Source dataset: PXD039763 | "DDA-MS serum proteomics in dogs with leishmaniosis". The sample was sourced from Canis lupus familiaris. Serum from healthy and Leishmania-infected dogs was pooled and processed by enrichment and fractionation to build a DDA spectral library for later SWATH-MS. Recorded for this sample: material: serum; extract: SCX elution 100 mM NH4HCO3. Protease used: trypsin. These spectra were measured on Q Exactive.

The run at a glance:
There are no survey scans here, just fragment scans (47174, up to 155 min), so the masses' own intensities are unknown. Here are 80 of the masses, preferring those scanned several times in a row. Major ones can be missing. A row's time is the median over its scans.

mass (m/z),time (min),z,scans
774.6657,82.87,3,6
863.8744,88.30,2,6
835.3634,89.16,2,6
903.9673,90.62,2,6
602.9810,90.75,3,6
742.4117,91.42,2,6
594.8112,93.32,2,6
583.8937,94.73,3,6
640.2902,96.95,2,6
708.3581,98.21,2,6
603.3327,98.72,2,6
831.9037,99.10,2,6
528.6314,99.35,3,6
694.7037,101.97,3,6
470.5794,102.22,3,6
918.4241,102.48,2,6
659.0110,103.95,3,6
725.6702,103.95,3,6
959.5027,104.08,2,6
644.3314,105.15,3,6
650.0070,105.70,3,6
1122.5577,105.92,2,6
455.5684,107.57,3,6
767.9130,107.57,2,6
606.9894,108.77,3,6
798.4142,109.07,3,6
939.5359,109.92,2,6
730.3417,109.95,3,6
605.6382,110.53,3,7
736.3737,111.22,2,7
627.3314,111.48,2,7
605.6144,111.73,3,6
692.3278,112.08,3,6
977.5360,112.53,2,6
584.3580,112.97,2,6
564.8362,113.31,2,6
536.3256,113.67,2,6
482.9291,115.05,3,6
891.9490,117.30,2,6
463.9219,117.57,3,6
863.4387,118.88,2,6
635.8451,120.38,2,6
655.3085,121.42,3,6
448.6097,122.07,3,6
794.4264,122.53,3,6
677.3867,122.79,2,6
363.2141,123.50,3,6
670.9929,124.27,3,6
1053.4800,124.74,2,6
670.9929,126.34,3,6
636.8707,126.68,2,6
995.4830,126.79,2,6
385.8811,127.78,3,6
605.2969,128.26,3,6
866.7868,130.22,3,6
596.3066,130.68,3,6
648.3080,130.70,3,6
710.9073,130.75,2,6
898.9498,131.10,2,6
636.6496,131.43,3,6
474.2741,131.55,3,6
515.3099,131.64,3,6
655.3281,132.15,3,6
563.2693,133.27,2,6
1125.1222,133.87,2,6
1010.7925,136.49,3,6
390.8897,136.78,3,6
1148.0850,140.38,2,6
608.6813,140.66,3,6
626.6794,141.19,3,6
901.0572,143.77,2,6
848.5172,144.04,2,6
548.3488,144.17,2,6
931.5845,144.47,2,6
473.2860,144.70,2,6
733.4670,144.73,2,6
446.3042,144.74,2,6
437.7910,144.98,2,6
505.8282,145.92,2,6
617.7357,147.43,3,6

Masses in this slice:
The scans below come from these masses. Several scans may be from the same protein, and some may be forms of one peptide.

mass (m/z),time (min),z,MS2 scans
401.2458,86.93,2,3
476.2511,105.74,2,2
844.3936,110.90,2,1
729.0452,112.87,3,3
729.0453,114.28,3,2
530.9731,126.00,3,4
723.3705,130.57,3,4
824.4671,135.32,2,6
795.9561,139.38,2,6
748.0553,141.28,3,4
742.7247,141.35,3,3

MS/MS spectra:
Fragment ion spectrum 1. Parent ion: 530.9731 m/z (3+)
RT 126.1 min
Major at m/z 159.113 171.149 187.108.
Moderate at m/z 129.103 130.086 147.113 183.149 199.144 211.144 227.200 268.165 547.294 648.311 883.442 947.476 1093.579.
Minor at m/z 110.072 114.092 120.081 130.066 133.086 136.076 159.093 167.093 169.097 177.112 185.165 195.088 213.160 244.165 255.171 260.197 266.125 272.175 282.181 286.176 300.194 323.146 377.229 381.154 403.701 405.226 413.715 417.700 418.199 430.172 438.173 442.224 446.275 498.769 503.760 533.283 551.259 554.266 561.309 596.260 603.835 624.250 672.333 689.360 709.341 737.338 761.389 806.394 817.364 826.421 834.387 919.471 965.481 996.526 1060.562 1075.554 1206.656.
Proposed sequence: VVSVLPIGHQDWLK (prob. 99%)
Protein: Ig-like domain-containing protein (A0A8C0Q6U1)
Assignments: imm(H) (110.072), y1-H2O (129.103), y1-NH3 (130.086), y1 (147.113), imm(W) (159.093), int. VS-CO (159.113), int. GH-CO (167.093), int. VS-H2O (169.097), a2 (171.149), int. LP-CO (183.149), int. VL-CO (185.165), int. VS (187.108), int. GH (195.088), b2 (199.144), int. LP (211.144), int. VL (213.160), y2 (260.197), int. HQ (266.125), b3-H2O (268.165), int. SVL-H2O (282.181), b3 (286.176), int. SVL (300.194), int. GHQ (323.146), int. HQD (381.154), int. PIGH (405.226), y6++ (413.715), int. QDW (430.172), int. GHQD (438.173), y7++ (442.224), y3 (446.275), y8++ (498.769), int. PIGHQ (533.283), y9++ (547.294), y4 (561.309), y10++ (603.835), int. PIGHQD (648.311), y5-NH3 (672.333), y5 (689.360), y6 (826.421), y7 (883.442), y8 (996.526), y9 (1093.579), y10 (1206.656)

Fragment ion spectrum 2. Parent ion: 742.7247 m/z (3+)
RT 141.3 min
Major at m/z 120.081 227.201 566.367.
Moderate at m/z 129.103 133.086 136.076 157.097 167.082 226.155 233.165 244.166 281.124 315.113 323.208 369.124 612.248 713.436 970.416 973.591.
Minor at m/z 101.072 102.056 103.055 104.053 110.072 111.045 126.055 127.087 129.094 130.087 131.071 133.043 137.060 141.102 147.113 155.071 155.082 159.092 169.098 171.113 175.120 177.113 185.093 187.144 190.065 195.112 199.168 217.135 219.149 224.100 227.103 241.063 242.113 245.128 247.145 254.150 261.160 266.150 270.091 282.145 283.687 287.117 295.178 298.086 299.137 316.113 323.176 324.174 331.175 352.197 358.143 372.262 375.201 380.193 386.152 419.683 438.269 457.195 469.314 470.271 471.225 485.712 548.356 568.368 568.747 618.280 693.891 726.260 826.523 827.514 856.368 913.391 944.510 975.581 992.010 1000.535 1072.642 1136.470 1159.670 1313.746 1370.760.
Proposed sequence: (+57.02)-C(+57.02)PAPEMLGGPSVFIFPPKPK (prob. 55%)
Protein: Ig-like domain-containing protein (A0A8C0Q6U1), if the peptide is right
Assignments: imm(E) (102.056), imm(M) (104.053), imm(F) (120.081), y1-H2O (129.103), y1-NH3 (130.087), imm(C(cam)) (133.043), y1 (147.113), a1 (190.065), y2-H2O (226.155), int. GPS (242.113), y2 (244.166), int. PAP (266.150), y5++ (283.687), a2 (287.117), int. GGPS (299.137), b2 (315.113), int. PPK (323.208), int. PEM (358.143), y3 (372.262), b3 (386.152), y4 (469.314), int. PEML (471.225), y5 (566.367), b5 (612.248), y6 (713.436), y7 (826.523), b7 (856.368), b8 (913.391), b9 (970.416), y8 (973.591), b18++ (992.010), y9 (1072.642), b11-H2O (1136.470), y10 (1159.670), y12 (1313.746)

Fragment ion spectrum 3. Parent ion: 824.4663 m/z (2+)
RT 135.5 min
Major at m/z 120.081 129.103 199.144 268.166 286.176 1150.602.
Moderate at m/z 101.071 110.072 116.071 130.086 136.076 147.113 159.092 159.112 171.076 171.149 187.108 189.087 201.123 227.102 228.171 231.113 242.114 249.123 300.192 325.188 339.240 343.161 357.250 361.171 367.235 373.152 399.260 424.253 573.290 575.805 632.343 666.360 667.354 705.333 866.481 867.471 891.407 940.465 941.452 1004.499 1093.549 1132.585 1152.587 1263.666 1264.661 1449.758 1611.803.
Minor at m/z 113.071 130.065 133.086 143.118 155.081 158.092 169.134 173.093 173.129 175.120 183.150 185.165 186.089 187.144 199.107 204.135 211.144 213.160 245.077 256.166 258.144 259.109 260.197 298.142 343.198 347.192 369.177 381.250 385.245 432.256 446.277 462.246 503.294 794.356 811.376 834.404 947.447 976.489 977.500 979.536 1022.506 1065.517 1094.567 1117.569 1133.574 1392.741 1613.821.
Against scan 1, the neutral mass is about 57.02 Da heavier. Shared peaks include that scan's b2, b3, y1, y2 and y3. Shifted by that mass, divided by the ion's charge: that scan's y7 to 940.465, y9 to 1150.602, y9++ to 575.805, y10++ to 632.343.
Proposed sequence: VVSVLPIGH(+57.02)QDWLK (prob. 60%); else VVSVLPIGHQD(+57.02)WLK (prob. 15%)
The site of the modification is ambiguous.
Protein: Ig-like domain-containing protein (A0A8C0Q6U1), if the peptide is right
Assignments (top candidate): imm(Q) (101.071), imm(H) (110.072), y1-H2O (129.103), y1-NH3 (130.086), y1 (147.113), imm(W) (159.092), a2 (171.149), b2 (199.144), y2 (260.197), b3-H2O (268.166), b3 (286.176), int. SVL (300.192), a4 (357.250), b4-H2O (367.235), int. LPIG (381.250), b4 (385.245), int. VSVL (399.260), y3 (446.277), int. PIGH(+57.02) (462.246), y9++ (575.805), y10++ (632.343), int. PIGH(+57.02)QD (705.333), y7 (940.465), y9-H2O (1132.585), y9-NH3 (1133.574), y9 (1150.602)

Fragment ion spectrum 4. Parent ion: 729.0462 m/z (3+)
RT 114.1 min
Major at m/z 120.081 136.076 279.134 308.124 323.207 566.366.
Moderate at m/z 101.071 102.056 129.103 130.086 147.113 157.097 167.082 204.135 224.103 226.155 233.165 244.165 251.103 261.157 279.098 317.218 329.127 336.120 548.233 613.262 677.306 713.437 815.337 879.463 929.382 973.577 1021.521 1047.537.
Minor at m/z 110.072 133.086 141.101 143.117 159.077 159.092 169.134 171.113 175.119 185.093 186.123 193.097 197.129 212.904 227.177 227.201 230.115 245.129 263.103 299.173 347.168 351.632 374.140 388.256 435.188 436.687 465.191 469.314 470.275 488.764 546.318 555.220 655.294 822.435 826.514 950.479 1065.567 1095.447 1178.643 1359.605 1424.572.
Proposed sequence: C(+57.02)PAPEM(+15.99)LGGPSVFIFPPKPK (prob. 99%)
Protein: Ig-like domain-containing protein (A0A8C0Q6U1)
Assignments: imm(E) (102.056), imm(F) (120.081), y1-H2O (129.103), y1-NH3 (130.086), y1 (147.113), y2-H2O (226.155), y2 (244.165), int. PPK (323.207), b3 (329.127), int. PEM(+15.99) (374.140), y4 (469.314), int. FPPK (470.275), b5 (555.220), y5 (566.366), y6 (713.437), b7 (815.337), y7 (826.514), b9 (929.382), y8 (973.577), b11-H2O (1095.447), b13 (1359.605)

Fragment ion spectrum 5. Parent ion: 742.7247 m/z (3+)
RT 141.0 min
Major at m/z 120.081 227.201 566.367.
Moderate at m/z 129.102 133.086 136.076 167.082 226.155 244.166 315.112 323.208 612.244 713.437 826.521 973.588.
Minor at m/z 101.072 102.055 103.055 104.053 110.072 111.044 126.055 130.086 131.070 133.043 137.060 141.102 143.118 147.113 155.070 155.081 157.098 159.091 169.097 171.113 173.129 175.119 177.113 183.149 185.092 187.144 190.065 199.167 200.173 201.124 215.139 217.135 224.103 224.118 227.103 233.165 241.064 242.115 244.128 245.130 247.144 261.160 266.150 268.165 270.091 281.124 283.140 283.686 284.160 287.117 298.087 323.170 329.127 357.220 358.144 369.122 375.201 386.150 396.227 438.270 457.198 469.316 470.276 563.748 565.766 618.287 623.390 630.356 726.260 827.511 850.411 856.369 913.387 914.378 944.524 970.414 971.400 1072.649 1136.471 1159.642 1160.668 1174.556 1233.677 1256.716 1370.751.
Proposed sequence: (+57.02)-C(+57.02)PAPEMLGGPSVFIFPPKPK (prob. 50%)
Protein: Ig-like domain-containing protein (A0A8C0Q6U1), if the peptide is right
Assignments: imm(E) (102.055), imm(M) (104.053), imm(F) (120.081), y1-H2O (129.102), y1-NH3 (130.086), imm(C(cam)) (133.043), y1 (147.113), a1 (190.065), int. GPS-H2O (224.103), y2-H2O (226.155), int. GPS (242.115), y2 (244.166), int. PAP (266.150), y5++ (283.686), int. PSV (284.160), a2 (287.117), b2 (315.112), int. PPK (323.208), y6++ (357.220), int. PEM (358.144), b3 (386.150), y4 (469.316), int. FPPK (470.276), y5 (566.367), b5 (612.244), y6 (713.437), y7 (826.521), b7 (856.369), b8 (913.387), b9 (970.414), y8 (973.588), y9 (1072.649)

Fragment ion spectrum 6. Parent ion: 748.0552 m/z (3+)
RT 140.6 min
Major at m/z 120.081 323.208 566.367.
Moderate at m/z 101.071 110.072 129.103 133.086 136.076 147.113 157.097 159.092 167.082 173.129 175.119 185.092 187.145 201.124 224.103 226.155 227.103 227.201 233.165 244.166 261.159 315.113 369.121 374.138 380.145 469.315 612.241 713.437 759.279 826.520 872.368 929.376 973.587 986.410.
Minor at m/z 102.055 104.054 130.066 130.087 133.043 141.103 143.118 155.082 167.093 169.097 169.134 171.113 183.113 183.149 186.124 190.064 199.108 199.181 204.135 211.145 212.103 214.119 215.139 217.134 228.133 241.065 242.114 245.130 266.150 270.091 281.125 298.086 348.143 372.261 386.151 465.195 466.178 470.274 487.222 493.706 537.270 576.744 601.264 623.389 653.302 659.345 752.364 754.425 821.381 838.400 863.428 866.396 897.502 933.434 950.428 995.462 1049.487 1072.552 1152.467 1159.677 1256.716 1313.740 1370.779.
Compared with scan 4, the neutral mass is about 57.03 Da heavier. Recurring here: that scan's y1, y2, y4, y5, y6, y7 and y8. Shifted by that mass: scan 4's b3 to 386.151, b5 to 612.241, b7 to 872.368, b9 to 986.410.
Proposed sequence: (+57.02)-C(+57.02)PAPEM(+15.99)LGGPSVFIFPPKPK (prob. 55%)
Protein: Ig-like domain-containing protein (A0A8C0Q6U1), if the peptide is right
Assignments: imm(E) (102.055), imm(M) (104.054), imm(F) (120.081), y1-H2O (129.103), y1-NH3 (130.087), imm(C(cam)) (133.043), y1 (147.113), a1 (190.064), int. GGP (212.103), int. GPS-H2O (224.103), y2-H2O (226.155), int. LGG (228.133), int. GPS (242.114), y2 (244.166), int. PAP (266.150), b2 (315.113), int. PPK (323.208), y3 (372.261), int. PEM(+15.99) (374.138), b3 (386.151), b4-H2O (465.195), y4 (469.315), int. FPPK (470.274), int. PEM(+15.99)L (487.222), y5 (566.367), int. PEM(+15.99)LGG (601.264), b5 (612.241), y6 (713.437), b6 (759.279), y7 (826.520), b7 (872.368), b8 (929.376), y8 (973.587), b9 (986.410), b11-H2O (1152.467), y10 (1159.677), y12 (1313.740), y13 (1370.779)

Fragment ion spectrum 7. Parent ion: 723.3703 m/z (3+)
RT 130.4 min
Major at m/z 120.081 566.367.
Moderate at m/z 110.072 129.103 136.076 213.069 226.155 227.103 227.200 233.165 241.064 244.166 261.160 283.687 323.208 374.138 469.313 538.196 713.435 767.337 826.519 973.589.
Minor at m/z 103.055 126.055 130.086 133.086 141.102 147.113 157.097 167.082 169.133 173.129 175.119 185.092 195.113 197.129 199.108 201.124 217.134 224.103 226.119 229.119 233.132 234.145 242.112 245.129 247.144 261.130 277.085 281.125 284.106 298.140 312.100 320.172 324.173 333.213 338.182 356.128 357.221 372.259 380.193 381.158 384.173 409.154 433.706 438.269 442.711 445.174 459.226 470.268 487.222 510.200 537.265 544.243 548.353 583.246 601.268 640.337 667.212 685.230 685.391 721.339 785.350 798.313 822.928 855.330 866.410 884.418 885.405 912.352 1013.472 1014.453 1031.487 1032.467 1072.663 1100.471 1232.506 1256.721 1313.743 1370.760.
Against scan 4, the neutral mass is about 17.03 Da lighter. The peaks in common include scan 4's y1, y2, y4, y5, y6, y7 and y8. Moved by the same mass: that scan's b3 to 312.100, b5 to 538.196, b7 to 798.313, b9 to 912.352.
Proposed sequence: C(+39.99)PAPEM(+15.99)LGGPSVFIFPPKPK (prob. 75%)
Protein: Ig-like domain-containing protein (A0A8C0Q6U1), if the peptide is right
Assignments: imm(F) (120.081), y1-H2O (129.103), y1-NH3 (130.086), y1 (147.113), int. PS-CO (157.097), int. PS-H2O (167.082), int. PS (185.092), int. PP (195.113), int. PE-CO (199.108), a2 (213.069), int. FP-CO (217.134), int. GPS-H2O (224.103), y2-H2O (226.155), int. PE (227.103), int. FI-CO (233.165), b2 (241.064), int. GPS (242.112), y2 (244.166), int. FP (245.129), int. VF (247.144), int. FI (261.160), int. EM(+15.99) (277.085), y5++ (283.687), a3 (284.106), int. APE (298.140), b3 (312.100), int. PPK (323.208), int. PEM(+15.99)-H2O (356.128), y6++ (357.221), y3 (372.259), int. PEM(+15.99) (374.138), a4 (381.158), b4 (409.154), int. APEM(+15.99) (445.174), y4 (469.313), int. PEM(+15.99)L (487.222), a5 (510.200), b5 (538.196), int. PEM(+15.99)LG (544.243), y5 (566.367), int. PEM(+15.99)LGG (601.268), b6-H2O (667.212), b6 (685.230), y6 (713.435), b7 (798.313), y7 (826.519), b8 (855.330), b9 (912.352), y8 (973.589), y9 (1072.663), y11 (1256.721), y12 (1313.743)

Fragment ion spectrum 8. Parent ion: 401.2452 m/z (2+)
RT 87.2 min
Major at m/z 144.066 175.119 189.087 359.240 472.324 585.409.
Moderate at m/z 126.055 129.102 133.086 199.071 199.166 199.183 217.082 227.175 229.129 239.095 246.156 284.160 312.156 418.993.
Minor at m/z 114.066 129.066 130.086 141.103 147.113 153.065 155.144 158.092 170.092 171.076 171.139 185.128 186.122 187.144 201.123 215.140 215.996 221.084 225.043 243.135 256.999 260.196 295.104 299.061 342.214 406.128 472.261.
Proposed sequence: DTLLIAR (prob. 99%)
Protein: Ig-like domain-containing protein (A0A8C0Q6U1)
Assignments: y1-NH3 (158.092), y1 (175.119), int. IA (185.128), int. TL-CO (187.144), a2 (189.087), b2-H2O (199.071), int. TL (215.140), b2 (217.082), int. LL (227.175), y2-NH3 (229.129), y2 (246.156), b3-H2O (312.156), y3-NH3 (342.214), y3 (359.240), y4 (472.324), y5 (585.409)

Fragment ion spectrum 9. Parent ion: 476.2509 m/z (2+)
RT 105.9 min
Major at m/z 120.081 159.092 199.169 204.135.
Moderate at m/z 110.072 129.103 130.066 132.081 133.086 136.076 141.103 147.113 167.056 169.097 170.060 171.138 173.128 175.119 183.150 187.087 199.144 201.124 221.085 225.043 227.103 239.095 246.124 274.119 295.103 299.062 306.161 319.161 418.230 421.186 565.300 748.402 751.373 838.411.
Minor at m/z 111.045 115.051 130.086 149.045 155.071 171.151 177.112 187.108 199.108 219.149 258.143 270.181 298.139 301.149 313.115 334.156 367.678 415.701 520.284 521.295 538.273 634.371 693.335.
Proposed sequence: ISWFVDGK (prob. 99%)
Protein: Ig-like domain-containing protein (A0A8C0Q6U1)
Assignments: imm(F) (120.081), y1-H2O (129.103), y1-NH3 (130.086), y1 (147.113), imm(W) (159.092), a2 (173.128), y2-NH3 (187.108), b2 (201.124), y2 (204.135), y3-H2O (301.149), y3 (319.161), y6-NH3++ (367.678), y4 (418.230), int. SWF (421.186), y5 (565.300), y6 (751.373), y7 (838.411)

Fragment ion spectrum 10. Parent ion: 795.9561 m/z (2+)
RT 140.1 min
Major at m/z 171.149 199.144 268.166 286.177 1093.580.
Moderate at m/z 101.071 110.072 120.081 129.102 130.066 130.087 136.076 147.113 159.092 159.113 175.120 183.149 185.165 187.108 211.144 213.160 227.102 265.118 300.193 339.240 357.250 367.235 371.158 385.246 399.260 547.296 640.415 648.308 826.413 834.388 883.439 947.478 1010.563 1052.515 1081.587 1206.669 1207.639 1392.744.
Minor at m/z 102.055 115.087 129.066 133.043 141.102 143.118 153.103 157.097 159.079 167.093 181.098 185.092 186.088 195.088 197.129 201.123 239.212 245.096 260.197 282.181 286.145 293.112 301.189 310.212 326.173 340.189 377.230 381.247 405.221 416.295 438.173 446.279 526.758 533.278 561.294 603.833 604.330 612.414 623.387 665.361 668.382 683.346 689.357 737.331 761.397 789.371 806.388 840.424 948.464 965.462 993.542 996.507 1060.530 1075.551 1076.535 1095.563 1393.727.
The same neutral mass as scan 1, at another charge, but 14 min later. Recurring here: scan 1's y5, y6, y7, y8, y9, y9++, y10 and y10++.
Proposed sequence: VVSVLPIGHQDWLK (prob. 99%)
Protein: Ig-like domain-containing protein (A0A8C0Q6U1)
Assignments: imm(Q) (101.071), imm(H) (110.072), y1-H2O (129.102), y1-NH3 (130.087), y1 (147.113), imm(W) (159.092), int. VS-CO (159.113), int. GH-CO (167.093), a2 (171.149), int. LP-CO (183.149), int. VL-CO (185.165), int. VS (187.108), int. GH (195.088), b2 (199.144), int. LP (211.144), int. VL (213.160), y2 (260.197), b3-H2O (268.166), int. SVL-H2O (282.181), b3 (286.177), int. SVL (300.193), int. VLP (310.212), a4 (357.250), b4-H2O (367.235), int. LPIG (381.247), b4 (385.246), int. VSVL (399.260), int. GHQD (438.173), y3 (446.279), y9++ (547.296), y4 (561.294), y10++ (603.833), int. PIGHQD (648.308), y5 (689.357), y6 (826.413), y7 (883.439), y8 (996.507), y9-H2O (1075.551), y9-NH3 (1076.535), y9 (1093.580), y10 (1206.669), y12 (1392.744)

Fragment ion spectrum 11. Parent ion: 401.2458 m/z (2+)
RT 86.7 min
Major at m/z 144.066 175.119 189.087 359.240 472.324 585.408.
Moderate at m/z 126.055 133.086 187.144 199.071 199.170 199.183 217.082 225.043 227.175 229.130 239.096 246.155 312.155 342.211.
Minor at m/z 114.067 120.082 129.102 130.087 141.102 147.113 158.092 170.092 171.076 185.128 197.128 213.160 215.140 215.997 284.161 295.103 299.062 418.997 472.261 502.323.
The same precursor as scan 8. Shared peaks include scan 8's b2, y1, y2, y3, y4 and y5.
Proposed sequence: DTLLIAR (prob. 99%)
Protein: Ig-like domain-containing protein (A0A8C0Q6U1)
Assignments: y1-NH3 (158.092), y1 (175.119), int. IA (185.128), int. TL-CO (187.144), a2 (189.087), int. TL-H2O (197.128), b2-H2O (199.071), int. TL (215.140), b2 (217.082), int. LL (227.175), y2-NH3 (229.130), y2 (246.155), b3-H2O (312.155), y3-NH3 (342.211), y3 (359.240), y4 (472.324), y5 (585.408)

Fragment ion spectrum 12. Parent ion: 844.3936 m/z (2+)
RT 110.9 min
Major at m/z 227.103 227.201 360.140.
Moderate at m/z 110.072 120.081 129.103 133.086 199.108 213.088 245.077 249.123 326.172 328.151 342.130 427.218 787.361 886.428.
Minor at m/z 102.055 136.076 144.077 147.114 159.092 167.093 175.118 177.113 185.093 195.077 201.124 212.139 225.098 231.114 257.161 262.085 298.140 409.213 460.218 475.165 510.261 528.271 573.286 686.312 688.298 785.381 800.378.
Proposed sequence: TPEVTC(+57.02)VVVDLDPED (prob. 99%)
Protein: Ig-like domain-containing protein (A0A8C0Q6U1)
Assignments: imm(E) (102.055), b2 (199.108), y2-H2O (245.077), int. PEV (326.172), b3 (328.151), y3-H2O (342.130), y3 (360.140), b4-H2O (409.213), b4 (427.218), y4 (475.165), b5-H2O (510.261), b5 (528.271), b6 (688.298), b7 (787.361), b8 (886.428)

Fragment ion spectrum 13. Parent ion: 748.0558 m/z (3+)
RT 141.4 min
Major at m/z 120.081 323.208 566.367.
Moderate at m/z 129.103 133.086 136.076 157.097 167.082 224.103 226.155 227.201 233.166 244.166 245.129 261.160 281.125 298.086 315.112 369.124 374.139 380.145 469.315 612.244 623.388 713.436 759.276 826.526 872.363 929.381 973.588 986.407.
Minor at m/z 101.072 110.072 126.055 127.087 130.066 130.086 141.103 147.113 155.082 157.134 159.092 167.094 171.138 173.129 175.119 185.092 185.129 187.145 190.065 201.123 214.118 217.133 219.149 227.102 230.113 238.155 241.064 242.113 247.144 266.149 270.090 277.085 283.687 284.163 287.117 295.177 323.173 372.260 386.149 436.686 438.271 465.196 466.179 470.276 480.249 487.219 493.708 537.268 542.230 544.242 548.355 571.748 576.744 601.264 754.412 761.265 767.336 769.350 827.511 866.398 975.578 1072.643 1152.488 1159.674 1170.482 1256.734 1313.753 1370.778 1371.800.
Relative to scan 4, this peptide measures about 57.03 Da heavier. The peaks in common include that scan's y1, y2, y4, y5, y6, y7 and y8. Shifted by that mass: that scan's b3 to 386.149, b5 to 612.244, b7 to 872.363, b9 to 986.407.
Proposed sequence: (+57.02)-C(+57.02)PAPEM(+15.99)LGGPSVFIFPPKPK (prob. 65%)
Protein: Ig-like domain-containing protein (A0A8C0Q6U1), if the peptide is right
Assignments: imm(F) (120.081), int. GP-CO (127.087), y1-H2O (129.103), y1-NH3 (130.086), y1 (147.113), int. GP (155.082), int. PS-CO (157.097), int. PS-H2O (167.082), int. PS (185.092), a1 (190.065), int. FP-CO (217.133), int. VF-CO (219.149), int. GPS-H2O (224.103), y2-H2O (226.155), int. PE (227.102), int. FI-CO (233.166), int. GPS (242.113), y2 (244.166), int. FP (245.129), int. VF (247.144), int. FI (261.160), int. PAP (266.149), int. EM(+15.99) (277.085), y5++ (283.687), int. PSV (284.163), a2 (287.117), b2 (315.112), int. PPK (323.208), y3 (372.260), int. PEM(+15.99) (374.139), b3 (386.149), b4-H2O (465.196), y4 (469.315), int. FPPK (470.276), int. PEM(+15.99)L (487.219), int. PAPEM(+15.99) (542.230), int. PEM(+15.99)LG (544.242), y5 (566.367), int. PEM(+15.99)LGG (601.264), b5 (612.244), y6 (713.436), b6 (759.276), y7 (826.526), b7 (872.363), b8 (929.381), y8 (973.588), b9 (986.407), y9 (1072.643), b11-H2O (1152.488), y10 (1159.674), b11 (1170.482), y11 (1256.734), y12 (1313.753), y13 (1370.778)

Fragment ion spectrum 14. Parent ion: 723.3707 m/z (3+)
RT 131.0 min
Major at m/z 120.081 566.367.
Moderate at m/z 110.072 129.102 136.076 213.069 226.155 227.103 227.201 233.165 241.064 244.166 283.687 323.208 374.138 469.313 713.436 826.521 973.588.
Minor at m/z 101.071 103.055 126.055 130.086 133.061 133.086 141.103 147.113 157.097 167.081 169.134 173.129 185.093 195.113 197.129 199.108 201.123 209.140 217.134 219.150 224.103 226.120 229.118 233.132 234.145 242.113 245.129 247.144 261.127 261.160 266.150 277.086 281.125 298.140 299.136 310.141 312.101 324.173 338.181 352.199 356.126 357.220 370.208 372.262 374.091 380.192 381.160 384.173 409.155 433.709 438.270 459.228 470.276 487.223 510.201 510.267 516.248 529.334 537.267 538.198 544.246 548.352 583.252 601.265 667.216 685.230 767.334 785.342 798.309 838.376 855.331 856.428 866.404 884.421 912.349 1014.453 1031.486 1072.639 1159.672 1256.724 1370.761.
Compared with scan 4, the neutral mass is about 17.03 Da lighter. The peaks in common include that scan's y1, y2, y4, y5, y6, y7 and y8. Moved by the same mass: that scan's b3 to 312.101, b5 to 538.198, b7 to 798.309, b9 to 912.349.
Proposed sequence: C(+39.99)PAPEM(+15.99)LGGPSVFIFPPKPK (prob. 75%)
Protein: Ig-like domain-containing protein (A0A8C0Q6U1), if the peptide is right
Assignments: imm(F) (120.081), y1-H2O (129.102), y1-NH3 (130.086), y1 (147.113), int. PS-CO (157.097), int. PS-H2O (167.081), int. PS (185.093), int. PP (195.113), int. PE-CO (199.108), a2 (213.069), int. FP-CO (217.134), int. VF-CO (219.150), int. GPS-H2O (224.103), y2-H2O (226.155), int. PE (227.103), int. M(+15.99)L-CO (233.132), int. FI-CO (233.165), b2 (241.064), int. GPS (242.113), y2 (244.166), int. FP (245.129), int. VF (247.144), int. M(+15.99)L (261.127), int. FI (261.160), int. PAP (266.150), int. EM(+15.99) (277.086), y5++ (283.687), int. APE (298.140), int. GGPS (299.136), b3 (312.101), int. PPK (323.208), int. PEM(+15.99)-H2O (356.126), y6++ (357.220), y3 (372.262), int. PEM(+15.99) (374.138), a4 (381.160), b4 (409.155), y4 (469.313), int. FPPK (470.276), int. PEM(+15.99)L (487.223), a5 (510.201), b5 (538.198), int. PEM(+15.99)LG (544.246), y5 (566.367), int. PEM(+15.99)LGG (601.265), b6-H2O (667.216), b6 (685.230), y6 (713.436), b7 (798.309), y7 (826.521), b8 (855.331), b9 (912.349), y8 (973.588), y9 (1072.639), y10 (1159.672), y11 (1256.724), y13 (1370.761)

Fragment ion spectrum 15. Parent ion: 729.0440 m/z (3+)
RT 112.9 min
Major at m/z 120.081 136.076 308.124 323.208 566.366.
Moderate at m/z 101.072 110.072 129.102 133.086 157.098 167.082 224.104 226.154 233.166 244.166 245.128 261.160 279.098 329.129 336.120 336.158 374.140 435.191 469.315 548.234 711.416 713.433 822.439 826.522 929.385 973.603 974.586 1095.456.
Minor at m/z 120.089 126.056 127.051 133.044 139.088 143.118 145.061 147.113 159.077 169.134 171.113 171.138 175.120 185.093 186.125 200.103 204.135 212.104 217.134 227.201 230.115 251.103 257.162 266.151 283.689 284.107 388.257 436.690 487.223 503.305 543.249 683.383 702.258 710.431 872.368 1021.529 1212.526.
Same precursor as scan 4. Recurring here: scan 4's b3, b9, y1, y2, y4, y5, y6 and y7.
Proposed sequence: C(+57.02)PAPEM(+15.99)LGGPSVFIFPPKPK (prob. 98%)
Protein: Ig-like domain-containing protein (A0A8C0Q6U1)
Assignments: imm(F) (120.081), y1-H2O (129.102), a1 (133.044), y1 (147.113), int. GGP (212.104), y2-H2O (226.154), y2 (244.166), int. PAP (266.151), y5++ (283.689), int. PPK (323.208), b3 (329.129), int. PEM(+15.99) (374.140), y4 (469.315), int. PEM(+15.99)L (487.223), y5 (566.366), b6 (702.258), y6 (713.433), y7 (826.522), b8 (872.368), b9 (929.385), y8 (973.603), b11-H2O (1095.456), b12 (1212.526)

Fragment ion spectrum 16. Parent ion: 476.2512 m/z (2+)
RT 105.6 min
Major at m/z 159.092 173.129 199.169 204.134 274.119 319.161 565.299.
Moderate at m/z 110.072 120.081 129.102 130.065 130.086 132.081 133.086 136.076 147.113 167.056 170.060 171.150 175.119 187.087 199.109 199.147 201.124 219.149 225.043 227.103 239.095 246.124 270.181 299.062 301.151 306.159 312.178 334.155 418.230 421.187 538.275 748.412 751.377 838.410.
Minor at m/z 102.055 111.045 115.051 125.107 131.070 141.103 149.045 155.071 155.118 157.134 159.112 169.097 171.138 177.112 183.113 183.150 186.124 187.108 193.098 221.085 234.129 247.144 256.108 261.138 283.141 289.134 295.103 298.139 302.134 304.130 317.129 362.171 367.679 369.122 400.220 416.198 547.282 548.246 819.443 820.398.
Same precursor as scan 9 and at about the same time. The peaks in common include that scan's b2, y1, y2, y3, y4, y5, y6 and y7.
Proposed sequence: ISWFVDGK (prob. 99%)
Protein: Ig-like domain-containing protein (A0A8C0Q6U1)
Assignments: imm(F) (120.081), y1-H2O (129.102), y1-NH3 (130.086), y1 (147.113), imm(W) (159.092), a2 (173.129), b2-H2O (183.113), y2-H2O (186.124), y2-NH3 (187.108), b2 (201.124), y2 (204.134), int. FV-CO (219.149), int. SW-CO (246.124), int. FV (247.144), int. SW-H2O (256.108), int. SW (274.119), y3-H2O (301.151), y3-NH3 (302.134), int. WF-CO (306.159), y3 (319.161), int. WF (334.155), int. FVD (362.171), y6-NH3++ (367.679), y4-H2O (400.220), y4 (418.230), int. SWF (421.187), y5 (565.299), y6 (751.377), y7-H2O (820.398), y7 (838.410)

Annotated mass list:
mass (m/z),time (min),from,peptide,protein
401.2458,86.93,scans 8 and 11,DTLLIAR,Ig-like domain-containing protein (A0A8C0Q6U1)
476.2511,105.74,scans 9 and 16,ISWFVDGK,Ig-like domain-containing protein (A0A8C0Q6U1)
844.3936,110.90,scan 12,TPEVTC(+57.02)VVVDLDPED,Ig-like domain-containing protein (A0A8C0Q6U1)
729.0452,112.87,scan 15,C(+57.02)PAPEM(+15.99)LGGPSVFIFPPKPK,Ig-like domain-containing protein (A0A8C0Q6U1)
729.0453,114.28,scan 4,C(+57.02)PAPEM(+15.99)LGGPSVFIFPPKPK,Ig-like domain-containing protein (A0A8C0Q6U1)
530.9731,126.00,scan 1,VVSVLPIGHQDWLK,Ig-like domain-containing protein (A0A8C0Q6U1)
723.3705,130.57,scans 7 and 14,C(+39.99)PAPEM(+15.99)LGGPSVFIFPPKPK (uncertain),"Ig-like domain-containing protein (A0A8C0Q6U1), if the peptide is right"
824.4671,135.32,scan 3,VVSVLPIGH(+57.02)QDWLK (uncertain),"Ig-like domain-containing protein (A0A8C0Q6U1), if the peptide is right"
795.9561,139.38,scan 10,VVSVLPIGHQDWLK,Ig-like domain-containing protein (A0A8C0Q6U1)
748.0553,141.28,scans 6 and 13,(+57.02)-C(+57.02)PAPEM(+15.99)LGGPSVFIFPPKPK (uncertain),"Ig-like domain-containing protein (A0A8C0Q6U1), if the peptide is right"
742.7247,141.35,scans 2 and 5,(+57.02)-C(+57.02)PAPEMLGGPSVFIFPPKPK (uncertain),"Ig-like domain-containing protein (A0A8C0Q6U1), if the peptide is right"

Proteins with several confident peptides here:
- Scans 1, 4, 8, 9, 10, 11, 12, 15 and 16: 5 peptides of Ig-like domain-containing protein (A0A8C0Q6U1). These scans cover residues 253-294, 299-306 and 326-339 of its 473 residues. Scans 2, 3, 5, 6, 7, 13 and 14 may belong here too.